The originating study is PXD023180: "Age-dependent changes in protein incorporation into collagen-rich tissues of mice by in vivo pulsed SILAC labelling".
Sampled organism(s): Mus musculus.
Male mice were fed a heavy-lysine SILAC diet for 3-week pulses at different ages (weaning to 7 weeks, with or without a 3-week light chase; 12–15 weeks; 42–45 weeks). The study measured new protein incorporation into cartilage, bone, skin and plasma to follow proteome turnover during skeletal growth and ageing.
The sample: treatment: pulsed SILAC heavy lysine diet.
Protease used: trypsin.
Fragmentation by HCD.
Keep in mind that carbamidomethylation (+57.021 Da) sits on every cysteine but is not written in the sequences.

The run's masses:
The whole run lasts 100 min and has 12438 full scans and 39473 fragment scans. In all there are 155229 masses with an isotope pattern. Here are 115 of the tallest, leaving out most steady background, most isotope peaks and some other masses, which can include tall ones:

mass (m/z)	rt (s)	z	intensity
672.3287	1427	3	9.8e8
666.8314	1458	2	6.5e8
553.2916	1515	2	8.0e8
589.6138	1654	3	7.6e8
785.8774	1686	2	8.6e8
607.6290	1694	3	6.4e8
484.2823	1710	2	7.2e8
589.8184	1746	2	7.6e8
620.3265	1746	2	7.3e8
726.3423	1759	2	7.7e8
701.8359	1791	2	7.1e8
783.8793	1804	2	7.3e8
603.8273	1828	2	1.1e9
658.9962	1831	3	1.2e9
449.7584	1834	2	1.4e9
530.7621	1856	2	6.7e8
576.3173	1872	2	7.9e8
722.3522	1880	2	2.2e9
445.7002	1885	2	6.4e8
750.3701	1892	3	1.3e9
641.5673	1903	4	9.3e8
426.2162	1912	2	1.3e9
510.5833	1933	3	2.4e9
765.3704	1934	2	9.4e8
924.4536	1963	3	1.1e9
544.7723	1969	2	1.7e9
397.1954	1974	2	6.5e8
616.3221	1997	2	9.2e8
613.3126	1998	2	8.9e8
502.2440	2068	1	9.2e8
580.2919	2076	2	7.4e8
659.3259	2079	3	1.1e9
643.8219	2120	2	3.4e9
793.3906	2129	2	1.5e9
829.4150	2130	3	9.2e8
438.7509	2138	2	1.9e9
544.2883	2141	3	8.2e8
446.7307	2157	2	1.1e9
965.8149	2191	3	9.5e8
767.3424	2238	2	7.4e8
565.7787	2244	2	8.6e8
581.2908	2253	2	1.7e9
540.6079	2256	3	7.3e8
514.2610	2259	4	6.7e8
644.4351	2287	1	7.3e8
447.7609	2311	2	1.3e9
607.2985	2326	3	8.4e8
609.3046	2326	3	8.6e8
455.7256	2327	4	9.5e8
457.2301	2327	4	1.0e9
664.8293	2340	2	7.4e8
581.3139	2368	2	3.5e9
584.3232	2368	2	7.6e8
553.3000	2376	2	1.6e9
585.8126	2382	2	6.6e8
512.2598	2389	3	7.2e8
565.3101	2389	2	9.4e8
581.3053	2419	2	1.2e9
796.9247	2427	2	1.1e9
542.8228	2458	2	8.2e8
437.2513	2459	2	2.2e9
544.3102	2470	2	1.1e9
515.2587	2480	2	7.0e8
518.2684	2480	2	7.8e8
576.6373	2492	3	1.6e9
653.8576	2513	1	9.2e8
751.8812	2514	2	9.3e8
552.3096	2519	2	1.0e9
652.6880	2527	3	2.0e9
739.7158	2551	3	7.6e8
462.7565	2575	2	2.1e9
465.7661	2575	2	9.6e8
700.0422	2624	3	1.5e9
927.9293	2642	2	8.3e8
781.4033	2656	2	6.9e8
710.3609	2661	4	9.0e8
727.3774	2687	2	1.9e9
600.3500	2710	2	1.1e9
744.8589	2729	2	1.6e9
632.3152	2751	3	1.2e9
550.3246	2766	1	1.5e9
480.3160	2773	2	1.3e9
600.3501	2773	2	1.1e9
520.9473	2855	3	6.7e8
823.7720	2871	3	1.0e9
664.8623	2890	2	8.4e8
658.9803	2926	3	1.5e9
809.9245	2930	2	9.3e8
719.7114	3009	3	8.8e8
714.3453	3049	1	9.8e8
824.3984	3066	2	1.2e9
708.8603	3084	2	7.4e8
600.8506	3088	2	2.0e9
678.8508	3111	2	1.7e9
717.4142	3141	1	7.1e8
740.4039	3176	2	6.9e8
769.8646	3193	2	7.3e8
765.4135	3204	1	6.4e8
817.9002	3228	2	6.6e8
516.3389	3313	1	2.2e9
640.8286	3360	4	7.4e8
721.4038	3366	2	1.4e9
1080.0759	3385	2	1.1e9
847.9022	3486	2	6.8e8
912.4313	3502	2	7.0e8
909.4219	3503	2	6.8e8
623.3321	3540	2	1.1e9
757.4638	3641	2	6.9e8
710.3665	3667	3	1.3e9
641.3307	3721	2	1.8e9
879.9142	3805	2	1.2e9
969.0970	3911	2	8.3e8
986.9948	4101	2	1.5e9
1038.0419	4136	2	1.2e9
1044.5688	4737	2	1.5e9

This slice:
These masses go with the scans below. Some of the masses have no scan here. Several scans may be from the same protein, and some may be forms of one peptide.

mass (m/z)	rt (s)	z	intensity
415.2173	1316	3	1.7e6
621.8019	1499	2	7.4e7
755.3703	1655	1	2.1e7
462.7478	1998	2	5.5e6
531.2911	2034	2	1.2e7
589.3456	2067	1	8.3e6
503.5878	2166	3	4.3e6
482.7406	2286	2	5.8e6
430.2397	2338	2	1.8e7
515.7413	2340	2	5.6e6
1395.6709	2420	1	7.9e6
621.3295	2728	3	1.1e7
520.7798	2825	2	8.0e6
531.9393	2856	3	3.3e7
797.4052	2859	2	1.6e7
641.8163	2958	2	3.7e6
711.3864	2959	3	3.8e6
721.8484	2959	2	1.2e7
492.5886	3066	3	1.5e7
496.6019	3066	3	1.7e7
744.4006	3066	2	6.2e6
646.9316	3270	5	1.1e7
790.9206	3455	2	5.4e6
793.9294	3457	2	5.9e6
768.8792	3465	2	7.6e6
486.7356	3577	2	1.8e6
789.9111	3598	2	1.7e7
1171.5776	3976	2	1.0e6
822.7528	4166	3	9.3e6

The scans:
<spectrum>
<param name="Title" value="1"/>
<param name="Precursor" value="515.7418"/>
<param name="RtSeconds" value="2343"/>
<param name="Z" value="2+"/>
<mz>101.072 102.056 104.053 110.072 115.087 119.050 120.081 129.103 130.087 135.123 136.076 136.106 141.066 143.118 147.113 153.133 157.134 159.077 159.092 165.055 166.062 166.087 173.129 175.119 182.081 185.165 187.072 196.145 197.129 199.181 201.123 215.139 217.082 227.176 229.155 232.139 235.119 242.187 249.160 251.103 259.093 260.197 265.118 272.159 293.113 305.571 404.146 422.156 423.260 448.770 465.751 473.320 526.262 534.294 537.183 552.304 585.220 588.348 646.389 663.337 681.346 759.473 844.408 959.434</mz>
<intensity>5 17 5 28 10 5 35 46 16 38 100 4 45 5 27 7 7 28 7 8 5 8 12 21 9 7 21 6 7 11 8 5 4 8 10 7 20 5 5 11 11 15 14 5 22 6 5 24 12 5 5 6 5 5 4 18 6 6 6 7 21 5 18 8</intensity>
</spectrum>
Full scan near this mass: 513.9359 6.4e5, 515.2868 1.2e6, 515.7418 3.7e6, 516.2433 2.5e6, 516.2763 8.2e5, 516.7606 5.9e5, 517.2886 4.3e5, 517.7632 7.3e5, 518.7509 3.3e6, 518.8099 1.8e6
Peak assignments:
147.113  y1 +K
260.197  y2 +I
423.260  y3 +Y
552.304  y4 +E
681.346  y5 +E
844.408  y6 +Y
959.434  y7 +D
187.072  b2 +AD
129.103  y1-18
130.087  y1-17
242.187  y2-18
534.294  y4-18
663.337  y5-18
159.077  a2
404.146  int(YEE-18)
422.156  int(YEE)
537.183  int(DYEE)
585.220  int(YEEY)
102.056  imm E
136.076  imm Y
ID: ADYEEYIK (very high, 99%)

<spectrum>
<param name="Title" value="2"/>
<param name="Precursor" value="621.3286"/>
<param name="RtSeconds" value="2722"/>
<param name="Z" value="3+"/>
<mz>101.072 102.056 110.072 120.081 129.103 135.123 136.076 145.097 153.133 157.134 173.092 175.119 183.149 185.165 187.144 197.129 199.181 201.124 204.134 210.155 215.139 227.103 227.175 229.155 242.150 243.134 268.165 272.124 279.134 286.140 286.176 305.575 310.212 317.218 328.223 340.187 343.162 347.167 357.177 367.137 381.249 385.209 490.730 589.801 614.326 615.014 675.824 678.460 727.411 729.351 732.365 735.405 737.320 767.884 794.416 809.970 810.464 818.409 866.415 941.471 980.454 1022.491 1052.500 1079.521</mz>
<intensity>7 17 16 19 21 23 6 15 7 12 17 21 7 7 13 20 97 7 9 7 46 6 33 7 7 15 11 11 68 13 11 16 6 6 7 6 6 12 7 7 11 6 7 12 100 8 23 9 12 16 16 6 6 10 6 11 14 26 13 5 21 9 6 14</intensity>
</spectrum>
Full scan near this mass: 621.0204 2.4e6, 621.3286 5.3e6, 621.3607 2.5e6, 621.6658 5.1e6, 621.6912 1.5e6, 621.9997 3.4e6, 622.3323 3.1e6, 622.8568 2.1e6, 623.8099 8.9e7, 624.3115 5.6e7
Peak assignments:
175.119  y1 +R
347.167  y3 +GD
614.326  y6 +PAV
729.351  y7 +D
866.415  y8 +H
980.454  y9 +N
490.730  y9^2+
1079.521  y10 +V
589.801  y11^2+ +V
675.824  y13^2+ +GD
732.365  y14^2+ +I
767.884  y15^2+ +A
818.409  y16^2+ +T
227.175  b2 +LI
328.223  b3 +T
310.212  b3-18
381.249  b4-18
199.181  a2
145.097  int(TA-28)
173.092  int(TA)
187.144  int(IT-28)
197.129  int(IT-18)
215.139  int(IT)
242.150  int(AIG)
268.165  int(PAV)
272.124  int(GDV)
286.140  int(IGD)
286.176  int(ITA)
343.162  int(AVGD)
357.177  int(AIGD)
367.137  int(NHD)
385.209  int(IGDV)
110.072  imm H
ID: LITAIGDVVNHDPAVGDR (very high, 99%)

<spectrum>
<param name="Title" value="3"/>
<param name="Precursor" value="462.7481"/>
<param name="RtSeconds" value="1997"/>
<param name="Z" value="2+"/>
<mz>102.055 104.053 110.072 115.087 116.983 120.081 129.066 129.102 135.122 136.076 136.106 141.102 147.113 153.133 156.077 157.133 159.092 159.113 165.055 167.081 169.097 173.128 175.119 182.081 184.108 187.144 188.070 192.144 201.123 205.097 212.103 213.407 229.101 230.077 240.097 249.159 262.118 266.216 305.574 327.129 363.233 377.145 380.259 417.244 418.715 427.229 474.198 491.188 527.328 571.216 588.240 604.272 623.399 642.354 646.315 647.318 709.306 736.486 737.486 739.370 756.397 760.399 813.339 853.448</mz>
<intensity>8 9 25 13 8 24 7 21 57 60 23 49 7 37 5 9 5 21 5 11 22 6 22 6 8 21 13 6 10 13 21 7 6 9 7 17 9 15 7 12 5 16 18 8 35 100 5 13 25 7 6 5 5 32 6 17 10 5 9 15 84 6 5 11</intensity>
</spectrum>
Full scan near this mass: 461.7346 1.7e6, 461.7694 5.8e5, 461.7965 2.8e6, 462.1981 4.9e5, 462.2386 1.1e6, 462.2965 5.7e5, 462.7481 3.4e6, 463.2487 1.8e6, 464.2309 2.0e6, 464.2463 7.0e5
Peak assignments:
153.133  y1 +K(+6.02)
266.216  y2 +L
380.259  y3 +N
527.328  y4 +F
642.354  y5 +D
756.397  y6 +N
853.448  y7 +P
427.229  y7^2+
169.097  b2 +AP
135.122  y1-18
136.106  y1-17
363.233  y3-17
739.370  y6-17
418.715  y7-17^2+
141.102  a2
184.108  int(PN-28)
212.103  int(PN)
230.077  int(ND)
262.118  int(FN)
327.129  int(PND)
377.145  int(NDF)
474.198  int(PNDF)
491.188  int(NDFN)
588.240  int(PNDFN)
120.081  imm F
ID: APNDFNLK(+6.02) (very high, 99%)

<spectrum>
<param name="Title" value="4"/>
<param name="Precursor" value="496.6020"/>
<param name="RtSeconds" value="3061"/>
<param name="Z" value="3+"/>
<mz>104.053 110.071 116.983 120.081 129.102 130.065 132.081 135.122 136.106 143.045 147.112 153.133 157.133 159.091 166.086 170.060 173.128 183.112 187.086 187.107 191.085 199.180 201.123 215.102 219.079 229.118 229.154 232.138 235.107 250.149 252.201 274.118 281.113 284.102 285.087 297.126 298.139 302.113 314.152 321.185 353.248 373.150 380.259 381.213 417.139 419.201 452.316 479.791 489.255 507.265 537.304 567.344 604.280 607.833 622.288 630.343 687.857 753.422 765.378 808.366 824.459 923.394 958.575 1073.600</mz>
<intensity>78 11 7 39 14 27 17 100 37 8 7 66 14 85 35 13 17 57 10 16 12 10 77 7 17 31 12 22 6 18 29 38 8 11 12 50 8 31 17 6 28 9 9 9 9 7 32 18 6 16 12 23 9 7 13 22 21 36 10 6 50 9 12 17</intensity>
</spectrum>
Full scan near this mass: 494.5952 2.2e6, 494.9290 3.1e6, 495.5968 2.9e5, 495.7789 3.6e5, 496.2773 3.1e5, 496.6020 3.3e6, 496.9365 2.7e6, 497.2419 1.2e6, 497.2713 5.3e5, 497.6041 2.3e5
Peak assignments:
153.133  y1 +K(+6.02)
252.201  y2 +V
353.248  y3 +T
452.316  y4 +V
567.344  y5 +D
753.422  y6 +W
824.459  y7 +A
958.575  y8 +K(+6.02)
479.791  y8^2+
1073.600  y9 +D
537.304  y9^2+
630.343  y10^2+ +W
687.857  y11^2+ +D
229.118  b2 +LD
135.122  y1-18
136.106  y1-17
201.123  a2
187.107  int(DV-28)
215.102  int(DV)
250.149  int(DK(+6.02))
274.118  int(DW-28)
302.113  int(DW)
321.185  int(DK(+6.02)A)
373.150  int(AWD)
417.139  int(DWD)
507.265  int(WDK(+6.02)A)
159.091  imm W
ID: LDWDK(+6.02)AWDVTVK(+6.02) (very high, 99%)

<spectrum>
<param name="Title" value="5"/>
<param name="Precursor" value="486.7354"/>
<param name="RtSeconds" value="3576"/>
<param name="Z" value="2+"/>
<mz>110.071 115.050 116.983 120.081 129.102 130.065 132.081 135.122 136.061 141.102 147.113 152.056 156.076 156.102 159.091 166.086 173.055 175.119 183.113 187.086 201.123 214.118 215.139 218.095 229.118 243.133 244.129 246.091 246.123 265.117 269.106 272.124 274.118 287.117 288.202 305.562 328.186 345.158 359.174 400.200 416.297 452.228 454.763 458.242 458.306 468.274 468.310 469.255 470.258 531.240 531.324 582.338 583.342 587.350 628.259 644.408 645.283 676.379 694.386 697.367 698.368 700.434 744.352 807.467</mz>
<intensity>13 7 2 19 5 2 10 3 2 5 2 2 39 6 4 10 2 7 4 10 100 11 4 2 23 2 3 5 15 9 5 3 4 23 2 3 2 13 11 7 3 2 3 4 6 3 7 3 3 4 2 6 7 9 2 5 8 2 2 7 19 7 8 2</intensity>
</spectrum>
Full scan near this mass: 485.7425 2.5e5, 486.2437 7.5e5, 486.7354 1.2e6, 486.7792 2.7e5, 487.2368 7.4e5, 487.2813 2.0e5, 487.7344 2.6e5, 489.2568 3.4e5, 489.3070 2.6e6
Peak assignments:
156.076  y1 +H
287.117  y2 +M
400.200  y3 +L
531.240  y4 +M
645.283  y5 +N
744.352  y6 +V
229.118  b2 +DI
328.186  b3 +V
269.106  y2-18
628.259  y5-17
201.123  a2
214.118  int(VN)
218.095  int(NM-28)
246.091  int(NM)
345.158  int(VNM)
359.174  int(NML)
458.242  int(IVNM)
110.071  imm H
ID: DIVNMLMH (very high, 99%)

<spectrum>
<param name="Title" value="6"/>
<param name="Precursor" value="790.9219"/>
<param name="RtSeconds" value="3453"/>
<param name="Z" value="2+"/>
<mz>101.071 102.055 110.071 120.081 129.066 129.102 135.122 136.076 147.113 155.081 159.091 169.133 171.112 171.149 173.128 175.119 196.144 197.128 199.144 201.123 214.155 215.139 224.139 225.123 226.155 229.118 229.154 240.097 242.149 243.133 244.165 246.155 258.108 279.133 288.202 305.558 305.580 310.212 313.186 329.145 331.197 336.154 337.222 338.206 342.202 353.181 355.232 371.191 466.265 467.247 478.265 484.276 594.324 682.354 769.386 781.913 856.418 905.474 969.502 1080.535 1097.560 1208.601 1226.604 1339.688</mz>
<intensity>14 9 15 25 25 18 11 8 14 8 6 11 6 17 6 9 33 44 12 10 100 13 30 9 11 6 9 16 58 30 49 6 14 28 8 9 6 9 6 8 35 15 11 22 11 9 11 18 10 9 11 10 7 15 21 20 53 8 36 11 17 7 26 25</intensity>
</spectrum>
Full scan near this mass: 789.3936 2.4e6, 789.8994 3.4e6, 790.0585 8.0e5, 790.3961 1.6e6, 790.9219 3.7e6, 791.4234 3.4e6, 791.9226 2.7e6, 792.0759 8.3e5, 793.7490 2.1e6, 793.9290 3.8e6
Peak assignments:
147.113  y1 +K
244.165  y2 +P
331.197  y3 +S
478.265  y4 +F
682.354  y6 +GF
769.386  y7 +S
856.418  y8 +S
969.502  y9 +L
1097.560  y10 +Q
1226.604  y11 +E
1339.688  y12 +I
242.149  b2 +QI
355.232  b3 +I
484.276  b4 +E
129.102  y1-18
226.155  y2-18
313.186  y3-18
1080.535  y10-17
1208.601  y11-18
224.139  b2-18
225.123  b2-17
337.222  b3-18
338.206  b3-17
466.265  b4-18
467.247  b4-17
594.324  b5-18
101.071  a1
214.155  a2
781.913  p-18^2+
173.128  int(LS-28)
201.123  int(LS)
215.139  int(IE-28)
240.097  int(EQ-18)
243.133  int(IE)
258.108  int(EQ)
353.181  int(IEQ-18)
371.191  int(IEQ)
102.055  imm E
120.081  imm F
ID: QIIEQLSSGFFSPK (very high, 99%)

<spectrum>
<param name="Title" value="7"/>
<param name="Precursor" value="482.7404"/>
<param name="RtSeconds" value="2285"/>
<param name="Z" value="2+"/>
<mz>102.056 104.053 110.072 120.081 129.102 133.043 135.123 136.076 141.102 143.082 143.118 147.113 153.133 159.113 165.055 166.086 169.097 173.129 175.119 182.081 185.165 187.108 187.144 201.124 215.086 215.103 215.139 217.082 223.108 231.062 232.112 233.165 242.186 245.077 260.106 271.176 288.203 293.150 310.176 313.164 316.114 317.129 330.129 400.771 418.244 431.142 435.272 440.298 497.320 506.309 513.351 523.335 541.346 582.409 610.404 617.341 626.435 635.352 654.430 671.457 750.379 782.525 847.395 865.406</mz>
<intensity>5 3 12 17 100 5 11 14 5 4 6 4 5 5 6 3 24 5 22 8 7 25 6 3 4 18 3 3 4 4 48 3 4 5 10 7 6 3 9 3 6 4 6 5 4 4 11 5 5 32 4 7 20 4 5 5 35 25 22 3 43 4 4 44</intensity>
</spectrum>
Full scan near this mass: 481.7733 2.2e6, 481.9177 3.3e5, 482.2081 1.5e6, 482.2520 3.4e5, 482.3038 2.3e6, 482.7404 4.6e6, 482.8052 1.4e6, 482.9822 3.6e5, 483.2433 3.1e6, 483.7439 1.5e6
Peak assignments:
175.119  y1 +R
288.203  y2 +I
435.272  y3 +F
506.309  y4 +A
635.352  y5 +E
750.379  y6 +D
865.406  y7 +D
215.103  b2 +VD
330.129  b3 +D
271.176  y2-17
418.244  y3-17
617.341  y5-18
847.395  y7-18
187.108  a2
316.114  int(DEA)
431.142  int(DDEA)
102.056  imm E
120.081  imm F
ID: VDDEAFIR (very high, 99%)

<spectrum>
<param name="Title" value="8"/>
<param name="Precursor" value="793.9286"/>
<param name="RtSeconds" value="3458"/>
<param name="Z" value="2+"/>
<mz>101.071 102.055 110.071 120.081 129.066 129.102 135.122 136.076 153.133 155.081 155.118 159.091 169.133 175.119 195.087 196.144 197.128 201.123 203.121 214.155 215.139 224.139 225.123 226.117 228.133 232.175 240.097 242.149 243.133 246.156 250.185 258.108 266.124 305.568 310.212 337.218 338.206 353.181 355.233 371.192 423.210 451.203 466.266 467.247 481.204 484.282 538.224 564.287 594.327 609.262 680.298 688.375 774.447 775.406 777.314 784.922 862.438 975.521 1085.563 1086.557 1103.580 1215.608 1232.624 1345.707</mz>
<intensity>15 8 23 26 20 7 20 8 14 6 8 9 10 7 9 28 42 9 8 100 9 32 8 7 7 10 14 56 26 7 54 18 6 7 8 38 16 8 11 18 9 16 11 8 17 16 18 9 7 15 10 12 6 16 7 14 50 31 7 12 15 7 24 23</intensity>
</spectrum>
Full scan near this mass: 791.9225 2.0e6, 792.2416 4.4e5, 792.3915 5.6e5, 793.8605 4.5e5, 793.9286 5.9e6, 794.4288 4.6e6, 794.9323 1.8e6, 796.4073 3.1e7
Against scan 6, this peptide measures about 6.01 Da heavier. Recurring here: scan 6's b2 and b3. Moved by the same mass: that scan's y2 to 250.185, y3 to 337.218, y6 to 688.375, y7 to 775.406, y8 to 862.438.
Peak assignments:
153.133  y1 +K(+6.02)
250.185  y2 +P
337.218  y3 +S
688.375  y6 +GFF
775.406  y7 +S
862.438  y8 +S
975.521  y9 +L
1232.624  y11 +EQ
1345.707  y12 +I
242.149  b2 +QI
355.233  b3 +I
1103.580  b10
135.122  y1-18
232.175  y2-18
423.210  y8-17^2+
224.139  b2-18
225.123  b2-17
338.206  b3-17
466.266  b4-18
467.247  b4-17
594.327  b5-18
1085.563  b10-18
101.071  a1
214.155  a2
784.922  p-18^2+
201.123  int(LS)
215.139  int(IE-28)
240.097  int(EQ-18)
243.133  int(IE)
258.108  int(EQ)
353.181  int(IEQ-18)
371.192  int(IEQ)
102.055  imm E
120.081  imm F
ID: QIIEQLSSGFFSPK(+6.02) (very high, 99%)

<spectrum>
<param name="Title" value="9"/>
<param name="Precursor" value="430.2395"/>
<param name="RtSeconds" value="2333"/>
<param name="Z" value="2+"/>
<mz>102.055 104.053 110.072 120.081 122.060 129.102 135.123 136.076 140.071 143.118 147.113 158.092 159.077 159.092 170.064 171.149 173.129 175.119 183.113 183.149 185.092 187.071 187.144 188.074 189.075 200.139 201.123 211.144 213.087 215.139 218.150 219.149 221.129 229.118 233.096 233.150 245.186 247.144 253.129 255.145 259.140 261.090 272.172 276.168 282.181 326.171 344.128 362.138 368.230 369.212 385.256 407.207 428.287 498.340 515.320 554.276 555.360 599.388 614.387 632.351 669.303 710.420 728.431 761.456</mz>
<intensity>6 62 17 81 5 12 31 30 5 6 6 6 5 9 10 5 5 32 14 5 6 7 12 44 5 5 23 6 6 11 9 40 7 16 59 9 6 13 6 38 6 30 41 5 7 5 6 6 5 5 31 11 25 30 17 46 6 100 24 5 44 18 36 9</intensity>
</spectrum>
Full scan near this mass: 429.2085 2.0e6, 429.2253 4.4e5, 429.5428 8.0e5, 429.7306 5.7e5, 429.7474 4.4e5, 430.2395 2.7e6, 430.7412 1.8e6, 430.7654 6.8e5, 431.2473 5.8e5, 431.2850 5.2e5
Peak assignments:
175.119  y1 +R
272.172  y2 +P
385.256  y3 +L
498.340  y4 +L
599.388  y5 +T
728.431  y6 +E
261.090  b2 +ME
362.138  b3 +T
158.092  y1-17
255.145  y2-17
368.230  y3-17
710.420  y6-18
344.128  b3-18
233.096  a2
183.149  int(LP-28)
187.144  int(TL-28)
211.144  int(LP)
215.139  int(TL)
102.055  imm E
104.053  imm M
ID: METLLPR (very high, 99%)

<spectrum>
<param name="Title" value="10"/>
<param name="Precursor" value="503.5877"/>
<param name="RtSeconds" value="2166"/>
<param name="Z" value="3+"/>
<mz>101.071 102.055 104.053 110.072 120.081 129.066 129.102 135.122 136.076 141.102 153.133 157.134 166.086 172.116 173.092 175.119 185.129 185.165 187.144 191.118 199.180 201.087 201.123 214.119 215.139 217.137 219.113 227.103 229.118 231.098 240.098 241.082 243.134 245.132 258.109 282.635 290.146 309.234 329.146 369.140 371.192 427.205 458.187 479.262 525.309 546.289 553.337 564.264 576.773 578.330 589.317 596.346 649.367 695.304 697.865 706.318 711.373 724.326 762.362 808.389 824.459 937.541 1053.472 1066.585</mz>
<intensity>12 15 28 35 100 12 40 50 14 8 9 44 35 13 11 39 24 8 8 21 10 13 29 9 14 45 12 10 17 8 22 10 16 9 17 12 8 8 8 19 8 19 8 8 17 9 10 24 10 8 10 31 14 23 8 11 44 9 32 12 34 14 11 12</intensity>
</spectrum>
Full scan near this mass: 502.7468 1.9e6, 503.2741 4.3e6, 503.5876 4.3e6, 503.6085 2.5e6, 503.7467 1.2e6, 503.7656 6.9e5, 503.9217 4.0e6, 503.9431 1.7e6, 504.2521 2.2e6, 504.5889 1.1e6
Peak assignments:
175.119  y1 +R
290.146  y2 +D
427.205  y3 +H
564.264  y4 +H
282.635  y4^2+
695.304  y5 +M
808.389  y6 +L
1053.472  y8 +NM
576.773  y9^2+ +V
227.103  b2-17
104.053  imm M
110.072  imm H
ID: KDIVNMLMHHDR (very high, 99%)

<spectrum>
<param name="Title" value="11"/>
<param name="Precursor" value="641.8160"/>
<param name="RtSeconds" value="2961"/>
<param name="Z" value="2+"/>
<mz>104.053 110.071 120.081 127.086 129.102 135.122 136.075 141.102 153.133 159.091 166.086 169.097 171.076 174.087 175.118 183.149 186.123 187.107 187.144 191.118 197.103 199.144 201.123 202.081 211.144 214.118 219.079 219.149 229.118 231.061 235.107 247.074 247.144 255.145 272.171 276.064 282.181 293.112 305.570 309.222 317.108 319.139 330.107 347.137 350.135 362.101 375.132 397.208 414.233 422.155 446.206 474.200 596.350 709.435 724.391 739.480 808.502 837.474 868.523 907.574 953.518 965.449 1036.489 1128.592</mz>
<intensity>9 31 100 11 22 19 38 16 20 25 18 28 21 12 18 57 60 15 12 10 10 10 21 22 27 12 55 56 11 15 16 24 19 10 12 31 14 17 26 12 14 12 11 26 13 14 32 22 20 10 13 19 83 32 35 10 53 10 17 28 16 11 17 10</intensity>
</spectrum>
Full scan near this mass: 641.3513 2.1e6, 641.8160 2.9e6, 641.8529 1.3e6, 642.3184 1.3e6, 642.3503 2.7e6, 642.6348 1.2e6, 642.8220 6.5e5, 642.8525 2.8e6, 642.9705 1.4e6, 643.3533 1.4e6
Peak assignments: nothing assigned
ID: not identified

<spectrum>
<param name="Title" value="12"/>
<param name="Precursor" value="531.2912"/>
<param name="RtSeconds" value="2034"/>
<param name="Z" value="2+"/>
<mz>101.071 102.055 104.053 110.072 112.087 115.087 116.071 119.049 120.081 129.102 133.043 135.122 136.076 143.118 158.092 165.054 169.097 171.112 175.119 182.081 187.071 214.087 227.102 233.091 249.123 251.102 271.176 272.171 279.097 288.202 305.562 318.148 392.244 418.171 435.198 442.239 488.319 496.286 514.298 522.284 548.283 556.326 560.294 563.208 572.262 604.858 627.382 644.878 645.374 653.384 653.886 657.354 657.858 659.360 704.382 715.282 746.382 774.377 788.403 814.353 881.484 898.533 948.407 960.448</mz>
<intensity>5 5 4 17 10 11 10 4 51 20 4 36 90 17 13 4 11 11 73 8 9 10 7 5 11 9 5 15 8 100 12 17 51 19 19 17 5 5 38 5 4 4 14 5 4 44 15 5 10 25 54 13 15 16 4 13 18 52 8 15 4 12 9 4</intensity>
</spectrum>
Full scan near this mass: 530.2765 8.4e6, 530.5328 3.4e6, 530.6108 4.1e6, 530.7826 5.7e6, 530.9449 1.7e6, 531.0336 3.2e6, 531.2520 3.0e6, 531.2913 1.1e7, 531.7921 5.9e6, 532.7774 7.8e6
Peak assignments:
175.119  y1 +R
288.202  y2 +L
514.298  y4 +PE
627.382  y5 +I
392.244  y6^2+ +R
279.097  b2 +YD
435.198  b3 +R
548.283  b4 +I
774.377  b6 +PE
158.092  y1-17
271.176  y2-17
496.286  y4-18
881.484  y7-17
418.171  b3-17
251.102  a2
746.382  a6
522.284  p-18^2+
227.102  int(PE)
102.055  imm E
112.087  imm R-17
136.076  imm Y
ID: YDRIPELR (very high, 98%)

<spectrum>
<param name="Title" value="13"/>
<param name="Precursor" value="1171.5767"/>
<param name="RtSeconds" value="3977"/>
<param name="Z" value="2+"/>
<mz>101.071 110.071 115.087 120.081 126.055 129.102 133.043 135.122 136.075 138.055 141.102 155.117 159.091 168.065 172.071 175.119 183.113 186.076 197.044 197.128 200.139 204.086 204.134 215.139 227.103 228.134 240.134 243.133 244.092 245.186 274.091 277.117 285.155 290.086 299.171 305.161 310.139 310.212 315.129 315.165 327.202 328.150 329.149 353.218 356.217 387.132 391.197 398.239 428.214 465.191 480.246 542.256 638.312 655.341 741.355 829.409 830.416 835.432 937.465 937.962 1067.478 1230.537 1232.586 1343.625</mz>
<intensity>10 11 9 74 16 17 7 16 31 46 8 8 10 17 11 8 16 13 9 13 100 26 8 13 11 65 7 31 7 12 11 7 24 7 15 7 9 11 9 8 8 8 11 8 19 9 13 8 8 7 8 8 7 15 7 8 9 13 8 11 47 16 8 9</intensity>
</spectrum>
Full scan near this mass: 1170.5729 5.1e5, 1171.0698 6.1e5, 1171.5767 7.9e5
Peak assignments:
204.134  y2 +GK
480.246  y4 +FE
741.355  y6 +NF
1067.478  y9 +PND
1230.537  y10 +Y
1343.625  y11 +L
228.134  b2 +NL
299.171  b3 +A
428.214  b4 +E
542.256  b5 +N
655.341  b6 +I
129.102  y1-18
315.165  y3-18
638.312  b6-17
200.139  a2
244.092  int(EN)
277.117  int(FE)
315.129  int(AEN)
120.081  imm F
136.075  imm Y
ID: NLAENISRVLYPNDNFFEGK via the M+2 peak (high, 90%)

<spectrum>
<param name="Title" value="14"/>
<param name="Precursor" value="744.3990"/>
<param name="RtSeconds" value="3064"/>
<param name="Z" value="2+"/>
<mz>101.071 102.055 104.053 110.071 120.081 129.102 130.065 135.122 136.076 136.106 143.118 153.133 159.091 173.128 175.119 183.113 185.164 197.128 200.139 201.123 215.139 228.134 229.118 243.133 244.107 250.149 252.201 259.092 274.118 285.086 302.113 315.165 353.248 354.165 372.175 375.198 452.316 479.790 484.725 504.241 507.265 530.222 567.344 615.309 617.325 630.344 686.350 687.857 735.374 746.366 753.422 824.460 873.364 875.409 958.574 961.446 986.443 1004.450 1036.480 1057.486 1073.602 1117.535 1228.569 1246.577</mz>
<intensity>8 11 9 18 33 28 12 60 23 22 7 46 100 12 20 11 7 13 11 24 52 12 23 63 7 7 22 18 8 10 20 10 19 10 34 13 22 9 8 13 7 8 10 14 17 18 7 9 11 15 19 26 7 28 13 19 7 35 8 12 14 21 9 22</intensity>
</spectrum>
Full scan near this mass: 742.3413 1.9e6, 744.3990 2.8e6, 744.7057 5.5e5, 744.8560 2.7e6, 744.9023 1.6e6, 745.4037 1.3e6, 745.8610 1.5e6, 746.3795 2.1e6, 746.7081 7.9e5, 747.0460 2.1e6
The same neutral mass as scan 4, in a different charge state and at about the same time. Shared peaks include scan 4's y5, y6, y7, y8, y8^2+, y9, y10^2+ and y11^2+.
Peak assignments:
153.133  y1 +K(+6.02)
252.201  y2 +V
353.248  y3 +T
452.316  y4 +V
567.344  y5 +D
753.422  y6 +W
824.460  y7 +A
958.574  y8 +K(+6.02)
479.790  y8^2+
1073.602  y9 +D
630.344  y10^2+ +W
687.857  y11^2+ +D
229.118  b2 +LD
530.222  b4 +WD
735.374  b6 +K(+6.02)A
1036.480  b8 +WD
135.122  y1-18
136.106  y1-17
1117.535  b9-18
201.123  a2
507.265  int(WDK(+6.02)A)
159.091  imm W
ID: LDWDK(+6.02)AWDVTVK(+6.02) (very high, 99%)

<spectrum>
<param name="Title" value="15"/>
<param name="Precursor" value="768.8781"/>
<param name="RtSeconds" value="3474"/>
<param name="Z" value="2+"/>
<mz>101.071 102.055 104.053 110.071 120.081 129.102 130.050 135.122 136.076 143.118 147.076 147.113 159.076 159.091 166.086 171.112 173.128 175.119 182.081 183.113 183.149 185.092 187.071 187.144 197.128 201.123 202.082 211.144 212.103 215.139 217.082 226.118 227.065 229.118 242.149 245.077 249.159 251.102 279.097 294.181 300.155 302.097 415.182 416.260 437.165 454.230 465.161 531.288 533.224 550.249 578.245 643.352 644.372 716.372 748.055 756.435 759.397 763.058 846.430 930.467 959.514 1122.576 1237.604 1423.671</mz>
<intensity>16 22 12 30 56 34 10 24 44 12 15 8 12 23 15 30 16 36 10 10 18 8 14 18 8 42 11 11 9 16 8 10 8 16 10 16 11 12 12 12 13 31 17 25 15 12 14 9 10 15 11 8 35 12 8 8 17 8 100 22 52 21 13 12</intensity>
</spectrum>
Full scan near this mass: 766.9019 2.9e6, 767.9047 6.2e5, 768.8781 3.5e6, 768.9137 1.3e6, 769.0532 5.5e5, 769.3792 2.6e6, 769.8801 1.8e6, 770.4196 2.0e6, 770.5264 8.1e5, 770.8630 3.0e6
Peak assignments:
175.119  y1 +R
416.260  y3 +QL
531.288  y4 +D
644.372  y5 +L
759.397  y6 +D
846.430  y7 +S
959.514  y8 +I
1122.576  y9 +Y
1237.604  y10 +D
1423.671  y12 +GE
171.112  b2 +IG
300.155  b3 +E
415.182  b4 +D
578.245  b5 +Y
143.118  a2
550.249  a5
302.097  int(GED)
465.161  int(GEDY)
101.071  imm Q
102.055  imm E
136.076  imm Y
ID: IGEDYISDLDQLR (very high, 99%)

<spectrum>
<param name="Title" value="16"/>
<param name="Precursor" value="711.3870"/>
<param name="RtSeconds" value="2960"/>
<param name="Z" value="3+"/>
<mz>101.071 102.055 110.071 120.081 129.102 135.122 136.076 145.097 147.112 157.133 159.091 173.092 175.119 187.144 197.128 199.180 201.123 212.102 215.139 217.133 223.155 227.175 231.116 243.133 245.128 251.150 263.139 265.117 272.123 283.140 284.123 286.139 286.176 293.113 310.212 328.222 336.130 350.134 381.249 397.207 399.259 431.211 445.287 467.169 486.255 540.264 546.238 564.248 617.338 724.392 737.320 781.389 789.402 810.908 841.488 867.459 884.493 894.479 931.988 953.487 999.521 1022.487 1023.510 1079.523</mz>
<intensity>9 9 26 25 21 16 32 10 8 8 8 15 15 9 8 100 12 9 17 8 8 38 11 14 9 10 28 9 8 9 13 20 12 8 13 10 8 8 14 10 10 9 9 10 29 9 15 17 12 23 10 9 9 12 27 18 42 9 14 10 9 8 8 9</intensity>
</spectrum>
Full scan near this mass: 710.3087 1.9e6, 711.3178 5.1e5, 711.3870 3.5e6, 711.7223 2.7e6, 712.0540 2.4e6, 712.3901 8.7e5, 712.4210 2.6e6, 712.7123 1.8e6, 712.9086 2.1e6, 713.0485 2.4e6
Peak assignments:
175.119  y1 +R
445.287  y3 +R(+0.98)L
617.338  y5 +GD
884.493  y8 +PAV
999.521  y9 +D
810.908  y15^2+
953.487  y18^2+ +TAI
227.175  b2 +LI
328.222  b3 +T
399.259  b4 +A
310.212  b3-18
381.249  b4-18
199.180  a2
272.123  int(GDV)
284.123  int(DPA)
286.139  int(IGD)
286.176  int(ITA)
110.071  imm H
ID: LITAIGDVVNHDPAVGDR(+0.98)LR (low, 40%)

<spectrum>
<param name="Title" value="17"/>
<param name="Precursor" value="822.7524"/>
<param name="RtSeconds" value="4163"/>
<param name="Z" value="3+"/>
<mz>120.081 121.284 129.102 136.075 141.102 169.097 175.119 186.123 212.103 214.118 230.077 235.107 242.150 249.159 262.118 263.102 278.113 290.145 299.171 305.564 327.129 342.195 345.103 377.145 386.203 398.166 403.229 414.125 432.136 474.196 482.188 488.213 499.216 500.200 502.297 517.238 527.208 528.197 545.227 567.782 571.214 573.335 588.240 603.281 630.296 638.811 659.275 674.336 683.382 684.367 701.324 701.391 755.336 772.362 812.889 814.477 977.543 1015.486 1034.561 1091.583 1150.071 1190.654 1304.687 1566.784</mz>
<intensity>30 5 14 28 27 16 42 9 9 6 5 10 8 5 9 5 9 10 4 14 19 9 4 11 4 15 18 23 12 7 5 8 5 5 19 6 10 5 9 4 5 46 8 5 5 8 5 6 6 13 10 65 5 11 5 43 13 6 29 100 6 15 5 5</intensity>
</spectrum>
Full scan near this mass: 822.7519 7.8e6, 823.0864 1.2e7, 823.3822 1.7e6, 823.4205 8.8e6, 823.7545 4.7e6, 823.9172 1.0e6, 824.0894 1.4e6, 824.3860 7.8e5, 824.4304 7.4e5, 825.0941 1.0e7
Peak assignments:
175.119  y1 +R
290.145  y2 +D
403.229  y3 +L
502.297  y4 +V
573.335  y5 +A
701.391  y6 +Q
814.477  y7 +I
977.543  y8 +Y
1034.561  y9 +G
1091.583  y10 +G
1190.654  y11 +V
1304.687  y12 +N
1566.784  y14 +DF
169.097  b2 +AP
398.166  b4 +ND
659.275  b6 +FN
772.362  b7 +L
1015.486  b9 +KD
386.203  y3-17
683.382  y6-18
684.367  y6-17
342.195  y6-18^2+
755.336  b7-17
141.102  a2
186.123  int(NV-28)
212.103  int(PN)
214.118  int(NV)
230.077  int(ND)
235.107  int(DF-28)
242.150  int(IQ)
262.118  int(FN)
263.102  int(DF)
278.113  int(GGY)
299.171  int(QAV)
327.129  int(PND)
377.145  int(NDF)
474.196  int(PNDF)
588.240  int(PNDFN)
701.324  int(PNDFNL)
120.081  imm F
136.075  imm Y
ID: APNDFNLKDFNVGGYIQAVLDR (very high, 99%)

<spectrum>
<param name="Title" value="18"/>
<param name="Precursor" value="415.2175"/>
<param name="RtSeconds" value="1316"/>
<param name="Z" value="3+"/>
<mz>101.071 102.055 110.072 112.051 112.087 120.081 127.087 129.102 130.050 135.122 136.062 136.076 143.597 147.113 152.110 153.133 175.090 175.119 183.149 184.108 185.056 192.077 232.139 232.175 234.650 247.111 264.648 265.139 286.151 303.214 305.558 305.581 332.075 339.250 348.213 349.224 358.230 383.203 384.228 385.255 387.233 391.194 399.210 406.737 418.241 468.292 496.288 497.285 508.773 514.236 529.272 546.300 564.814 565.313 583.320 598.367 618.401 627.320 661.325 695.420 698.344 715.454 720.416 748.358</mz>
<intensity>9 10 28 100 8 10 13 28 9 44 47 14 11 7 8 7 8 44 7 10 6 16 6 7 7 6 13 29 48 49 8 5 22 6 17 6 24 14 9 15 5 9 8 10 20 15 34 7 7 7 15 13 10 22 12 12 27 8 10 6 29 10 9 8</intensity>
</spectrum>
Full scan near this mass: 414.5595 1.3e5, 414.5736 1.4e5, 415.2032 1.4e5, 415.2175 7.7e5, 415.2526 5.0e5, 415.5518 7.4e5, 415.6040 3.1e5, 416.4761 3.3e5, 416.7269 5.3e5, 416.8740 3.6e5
Peak assignments:
175.119  y1 +R
303.214  y2 +K
152.110  y2^2+
418.241  y3 +D
546.300  y4 +Q
661.325  y5 +D
748.358  y6 +S
130.050  b1 +(+42.01)-S
286.151  b2 +R
383.203  b3 +P
496.288  b4 +L
583.320  b5 +S
698.344  b6 +D
143.597  y2-17^2+
529.272  y4-17
264.648  y4-18^2+
265.139  y4-17^2+
565.313  b5-18
102.055  a1
468.292  a4
101.071  imm Q
112.087  imm R-17
ID: (+42.01)-SRPLSDQDKR (very high, 99%)

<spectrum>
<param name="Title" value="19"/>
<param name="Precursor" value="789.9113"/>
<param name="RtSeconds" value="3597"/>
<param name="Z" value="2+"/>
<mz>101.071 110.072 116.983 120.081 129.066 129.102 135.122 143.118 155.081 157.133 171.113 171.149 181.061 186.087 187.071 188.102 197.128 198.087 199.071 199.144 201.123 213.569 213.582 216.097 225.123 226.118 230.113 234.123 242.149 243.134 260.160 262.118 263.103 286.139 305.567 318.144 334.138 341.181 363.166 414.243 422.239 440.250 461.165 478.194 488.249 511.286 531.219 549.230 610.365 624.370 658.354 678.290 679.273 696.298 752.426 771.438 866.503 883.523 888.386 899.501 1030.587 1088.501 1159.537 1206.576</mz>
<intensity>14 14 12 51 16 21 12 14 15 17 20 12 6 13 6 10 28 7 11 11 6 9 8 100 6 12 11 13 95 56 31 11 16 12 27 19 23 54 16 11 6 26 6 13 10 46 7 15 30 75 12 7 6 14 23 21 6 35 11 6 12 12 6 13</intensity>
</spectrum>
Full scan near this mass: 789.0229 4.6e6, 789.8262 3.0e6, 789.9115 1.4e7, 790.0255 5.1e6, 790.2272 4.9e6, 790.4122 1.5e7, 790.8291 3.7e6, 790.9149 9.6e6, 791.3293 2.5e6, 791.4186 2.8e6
Peak assignments:
260.160  y2 +QL
883.523  y8
1030.587  y9 +F
216.097  b2 +TN
363.166  b3 +F
478.194  b4 +D
549.230  b5 +A
696.298  b6 +F
1206.576  b11
242.149  y2-18
243.134  y2-17
866.503  y8-17
198.087  b2-18
199.071  b2-17
461.165  b4-17
531.219  b5-18
678.290  b6-18
679.273  b6-17
188.102  a2
334.138  int(FDA)
341.181  int(PDK)
440.250  int(PDKV)
488.249  int(FPDK)
511.286  int(PDKVA)
624.370  int(PDKVAI)
101.071  imm Q
120.081  imm F
ID: TNFDAFPDKVAIQL (very high, 99%)

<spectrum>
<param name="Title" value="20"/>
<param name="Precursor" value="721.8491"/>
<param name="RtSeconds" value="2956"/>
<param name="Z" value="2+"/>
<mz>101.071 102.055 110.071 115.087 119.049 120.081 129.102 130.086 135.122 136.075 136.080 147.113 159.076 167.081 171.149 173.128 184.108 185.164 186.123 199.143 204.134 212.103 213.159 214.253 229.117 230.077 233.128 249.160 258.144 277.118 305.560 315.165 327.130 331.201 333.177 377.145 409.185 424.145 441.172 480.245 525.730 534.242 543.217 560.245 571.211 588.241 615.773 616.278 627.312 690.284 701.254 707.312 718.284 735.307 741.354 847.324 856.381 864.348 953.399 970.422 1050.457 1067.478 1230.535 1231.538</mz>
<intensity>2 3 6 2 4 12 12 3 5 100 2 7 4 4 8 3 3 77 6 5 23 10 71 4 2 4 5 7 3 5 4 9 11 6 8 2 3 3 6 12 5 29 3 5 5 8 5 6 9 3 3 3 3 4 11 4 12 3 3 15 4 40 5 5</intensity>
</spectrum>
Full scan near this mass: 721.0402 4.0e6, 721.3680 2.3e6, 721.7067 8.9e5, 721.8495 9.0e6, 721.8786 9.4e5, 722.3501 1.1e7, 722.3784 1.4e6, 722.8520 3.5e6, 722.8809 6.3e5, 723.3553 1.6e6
Peak assignments:
147.113  y1 +K
204.134  y2 +G
333.177  y3 +E
480.245  y4 +F
627.312  y5 +F
741.354  y6 +N
856.381  y7 +D
970.422  y8 +N
1067.478  y9 +P
534.242  y9^2+
1230.535  y10 +Y
615.773  y10^2+
213.159  b2 +VL
129.102  y1-18
130.086  y1-17
186.123  y2-18
315.165  y3-18
953.399  y8-17
1050.457  y9-17
525.730  y9-17^2+
185.164  a2
184.108  int(PN-28)
212.103  int(PN)
230.077  int(ND)
277.118  int(FE)
327.130  int(PND)
377.145  int(DNF)
409.185  int(NFF)
441.172  int(PNDN)
588.241  int(PNDNF)
735.307  int(PNDNFF)
102.055  imm E
120.081  imm F
136.075  imm Y
616.278  y10^2+ 13C
1231.538  y10 13C
ID: VLYPNDNFFEGK (very high, 99%)

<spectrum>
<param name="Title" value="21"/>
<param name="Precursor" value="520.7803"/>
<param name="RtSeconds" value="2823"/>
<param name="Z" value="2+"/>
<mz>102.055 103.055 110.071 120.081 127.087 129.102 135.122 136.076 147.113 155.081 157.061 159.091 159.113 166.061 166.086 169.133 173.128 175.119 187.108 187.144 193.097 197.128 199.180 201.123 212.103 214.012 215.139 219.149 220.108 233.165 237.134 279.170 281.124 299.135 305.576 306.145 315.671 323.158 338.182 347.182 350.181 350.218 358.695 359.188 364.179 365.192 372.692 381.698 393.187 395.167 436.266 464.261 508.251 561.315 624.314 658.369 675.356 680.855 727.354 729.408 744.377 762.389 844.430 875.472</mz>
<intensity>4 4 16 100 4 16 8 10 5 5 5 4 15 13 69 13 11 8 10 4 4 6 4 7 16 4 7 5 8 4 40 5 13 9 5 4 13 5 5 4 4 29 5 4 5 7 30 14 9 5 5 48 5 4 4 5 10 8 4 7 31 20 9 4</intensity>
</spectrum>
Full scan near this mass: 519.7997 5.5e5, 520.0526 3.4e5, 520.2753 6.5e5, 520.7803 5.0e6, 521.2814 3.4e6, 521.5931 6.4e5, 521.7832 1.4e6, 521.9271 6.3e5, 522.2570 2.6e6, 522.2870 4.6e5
Peak assignments:
166.086  y1 +F
279.170  y2 +L
237.134  b2 +VH
350.218  b3 +I
464.261  b4 +N
561.315  b5 +P
675.356  b6 +N
338.182  b6^2+
762.389  b7 +S
381.698  b7^2+
875.472  b8 +L
744.377  b7-18
372.692  b7-18^2+
436.266  a4
173.128  int(SL-28)
201.123  int(SL)
212.103  int(NP)
281.124  int(PNS-18)
299.135  int(PNS)
365.192  int(HIN)
110.071  imm H
120.081  imm F
ID: VHINPNSLF (very high, 99%)

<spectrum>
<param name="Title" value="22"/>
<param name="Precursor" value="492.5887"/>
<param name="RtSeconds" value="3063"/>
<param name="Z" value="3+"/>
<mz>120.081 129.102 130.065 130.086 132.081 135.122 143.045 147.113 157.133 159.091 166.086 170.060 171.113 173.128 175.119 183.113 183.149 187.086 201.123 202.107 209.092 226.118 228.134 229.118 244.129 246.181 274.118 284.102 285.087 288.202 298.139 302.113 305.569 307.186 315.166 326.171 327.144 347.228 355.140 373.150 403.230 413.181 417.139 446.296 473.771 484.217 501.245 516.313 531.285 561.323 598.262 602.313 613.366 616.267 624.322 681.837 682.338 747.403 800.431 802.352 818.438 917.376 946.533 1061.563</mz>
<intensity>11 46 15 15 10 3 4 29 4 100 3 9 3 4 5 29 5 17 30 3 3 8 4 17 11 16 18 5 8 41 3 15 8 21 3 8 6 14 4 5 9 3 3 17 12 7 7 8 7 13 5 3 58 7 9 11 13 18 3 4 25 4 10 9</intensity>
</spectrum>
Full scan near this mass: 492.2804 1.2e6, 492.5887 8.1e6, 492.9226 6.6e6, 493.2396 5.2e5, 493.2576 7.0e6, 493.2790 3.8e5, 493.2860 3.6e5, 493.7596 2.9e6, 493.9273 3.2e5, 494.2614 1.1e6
Relative to scan 14, the neutral mass is about 12.04 Da lighter. The peaks in common include scan 14's b2. Moved by the same mass, divided by the ion's charge: scan 14's y8 to 946.533, y8^2+ to 473.771, y9 to 1061.563, y10^2+ to 624.322, y11^2+ to 681.837.
Peak assignments:
147.113  y1 +K
246.181  y2 +V
347.228  y3 +T
446.296  y4 +V
561.323  y5 +D
747.403  y6 +W
818.438  y7 +A
946.533  y8 +K
473.771  y8^2+
1061.563  y9 +D
531.285  y9^2+
624.322  y10^2+ +W
681.837  y11^2+ +D
229.118  b2 +LD
129.102  y1-18
130.086  y1-17
800.431  y7-18
201.123  a2
244.129  int(DK)
274.118  int(DW-28)
302.113  int(DW)
315.166  int(DKA)
417.139  int(DWD)
501.245  int(WDKA)
159.091  imm W
682.338  y11^2+ 13C
ID: LDWDKAWDVTVK (very high, 99%)
Looks chimeric with: EGWPLDIR/2 at m/z 493.26, with y1 175.119, y2 288.202, b3 373.150, y3 403.230, y4 516.313, y5 613.366

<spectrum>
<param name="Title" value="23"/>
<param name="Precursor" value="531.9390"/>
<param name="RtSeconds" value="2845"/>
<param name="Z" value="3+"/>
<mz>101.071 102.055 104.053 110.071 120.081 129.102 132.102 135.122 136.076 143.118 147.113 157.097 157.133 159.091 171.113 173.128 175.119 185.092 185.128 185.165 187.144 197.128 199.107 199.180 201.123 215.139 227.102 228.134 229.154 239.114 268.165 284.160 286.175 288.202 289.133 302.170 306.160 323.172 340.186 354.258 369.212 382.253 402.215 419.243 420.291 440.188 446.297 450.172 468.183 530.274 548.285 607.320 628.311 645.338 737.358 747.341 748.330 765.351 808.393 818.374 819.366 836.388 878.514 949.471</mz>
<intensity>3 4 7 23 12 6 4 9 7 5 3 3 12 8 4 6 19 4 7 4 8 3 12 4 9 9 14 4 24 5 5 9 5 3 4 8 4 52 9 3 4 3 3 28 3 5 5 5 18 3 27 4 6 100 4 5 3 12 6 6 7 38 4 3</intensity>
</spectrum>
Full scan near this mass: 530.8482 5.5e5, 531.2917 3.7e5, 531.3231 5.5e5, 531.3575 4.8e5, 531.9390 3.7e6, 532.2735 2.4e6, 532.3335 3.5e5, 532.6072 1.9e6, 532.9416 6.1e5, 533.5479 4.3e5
Peak assignments:
175.119  y1 +R
306.160  y2 +M
419.243  y3 +L
548.285  y4 +E
645.338  y5 +P
323.172  y5^2+
468.183  b4
765.351  b7 +PSL
836.388  b8 +A
949.471  b9 +I
289.133  y2-17
402.215  y3-17
530.274  y4-18
628.311  y5-17
450.172  b4-18
747.341  b7-18
748.330  b7-17
818.374  b8-18
819.366  b8-17
440.188  a4
737.358  a7
808.393  a8
157.097  int(PS-28)
157.133  int(LA-28)
173.128  int(SL-28)
185.092  int(PS)
185.128  int(LA)
199.107  int(PE-28)
201.123  int(SL)
227.102  int(PE)
239.114  int(TH)
340.186  int(IPE)
369.212  int(PSLA)
102.055  imm E
104.053  imm M
110.071  imm H
ID: NDTHPSLAIPELMR (very high, 99%)

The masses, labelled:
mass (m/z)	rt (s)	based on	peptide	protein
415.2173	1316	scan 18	(+42.01)-SRPLSDQDKR	Pygm
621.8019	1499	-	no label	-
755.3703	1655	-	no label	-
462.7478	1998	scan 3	APNDFNLK(+6.02)	Pygm
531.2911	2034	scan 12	YDRIPELR	Pygm
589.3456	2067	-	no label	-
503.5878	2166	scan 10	KDIVNMLMHHDR	Pygm
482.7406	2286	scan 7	VDDEAFIR	Pygm (or a close relative)
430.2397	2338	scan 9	METLLPR	Pygm
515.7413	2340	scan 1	ADYEEYIK	Pygm
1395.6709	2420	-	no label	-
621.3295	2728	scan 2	LITAIGDVVNHDPAVGDR	Pygm
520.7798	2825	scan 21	VHINPNSLF	Pygm
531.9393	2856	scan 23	NDTHPSLAIPELMR	Pygm
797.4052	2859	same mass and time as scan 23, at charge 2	NDTHPSLAIPELMR	Pygm
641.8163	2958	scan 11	no label	-
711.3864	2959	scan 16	LITAIGDVVNHDPAVGDR(+0.98)LR (only a guess)	Pygm, if the peptide is right
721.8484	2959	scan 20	VLYPNDNFFEGK	Pygm (or a close relative)
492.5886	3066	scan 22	LDWDKAWDVTVK	Pygm
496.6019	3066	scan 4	LDWDK(+6.02)AWDVTVK(+6.02)	Pygm
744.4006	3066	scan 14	LDWDK(+6.02)AWDVTVK(+6.02)	Pygm
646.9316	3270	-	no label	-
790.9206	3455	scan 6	QIIEQLSSGFFSPK	Pygm
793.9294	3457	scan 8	QIIEQLSSGFFSPK(+6.02)	Pygm
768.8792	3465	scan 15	IGEDYISDLDQLR	Pygm
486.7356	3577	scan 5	DIVNMLMH	Pygm
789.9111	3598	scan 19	TNFDAFPDKVAIQL	Pygm
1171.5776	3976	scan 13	NLAENISRVLYPNDNFFEGK via the M+2 peak	Pygm (or a close relative)
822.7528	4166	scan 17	APNDFNLKDFNVGGYIQAVLDR	Pygm

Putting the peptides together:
- Scans 1, 2, 3, 4, 5, 6, 7, 8, 9, 10, 12, 13, 14, 15, 17, 18, 19, 20, 21, 22 and 23: 18 peptides of Glycogen phosphorylase, muscle form (Pygm, Q9WUB3). These scans cover residues 2-11, 249-290, 325-352, 360-371, 393-399, 508-520, 526-533, 556-564, 623-640, 733-754, 760-771 and 776-783 of its 842 residues. 3 of the peptides could also come from a close relative. Scan 16 may belong here too.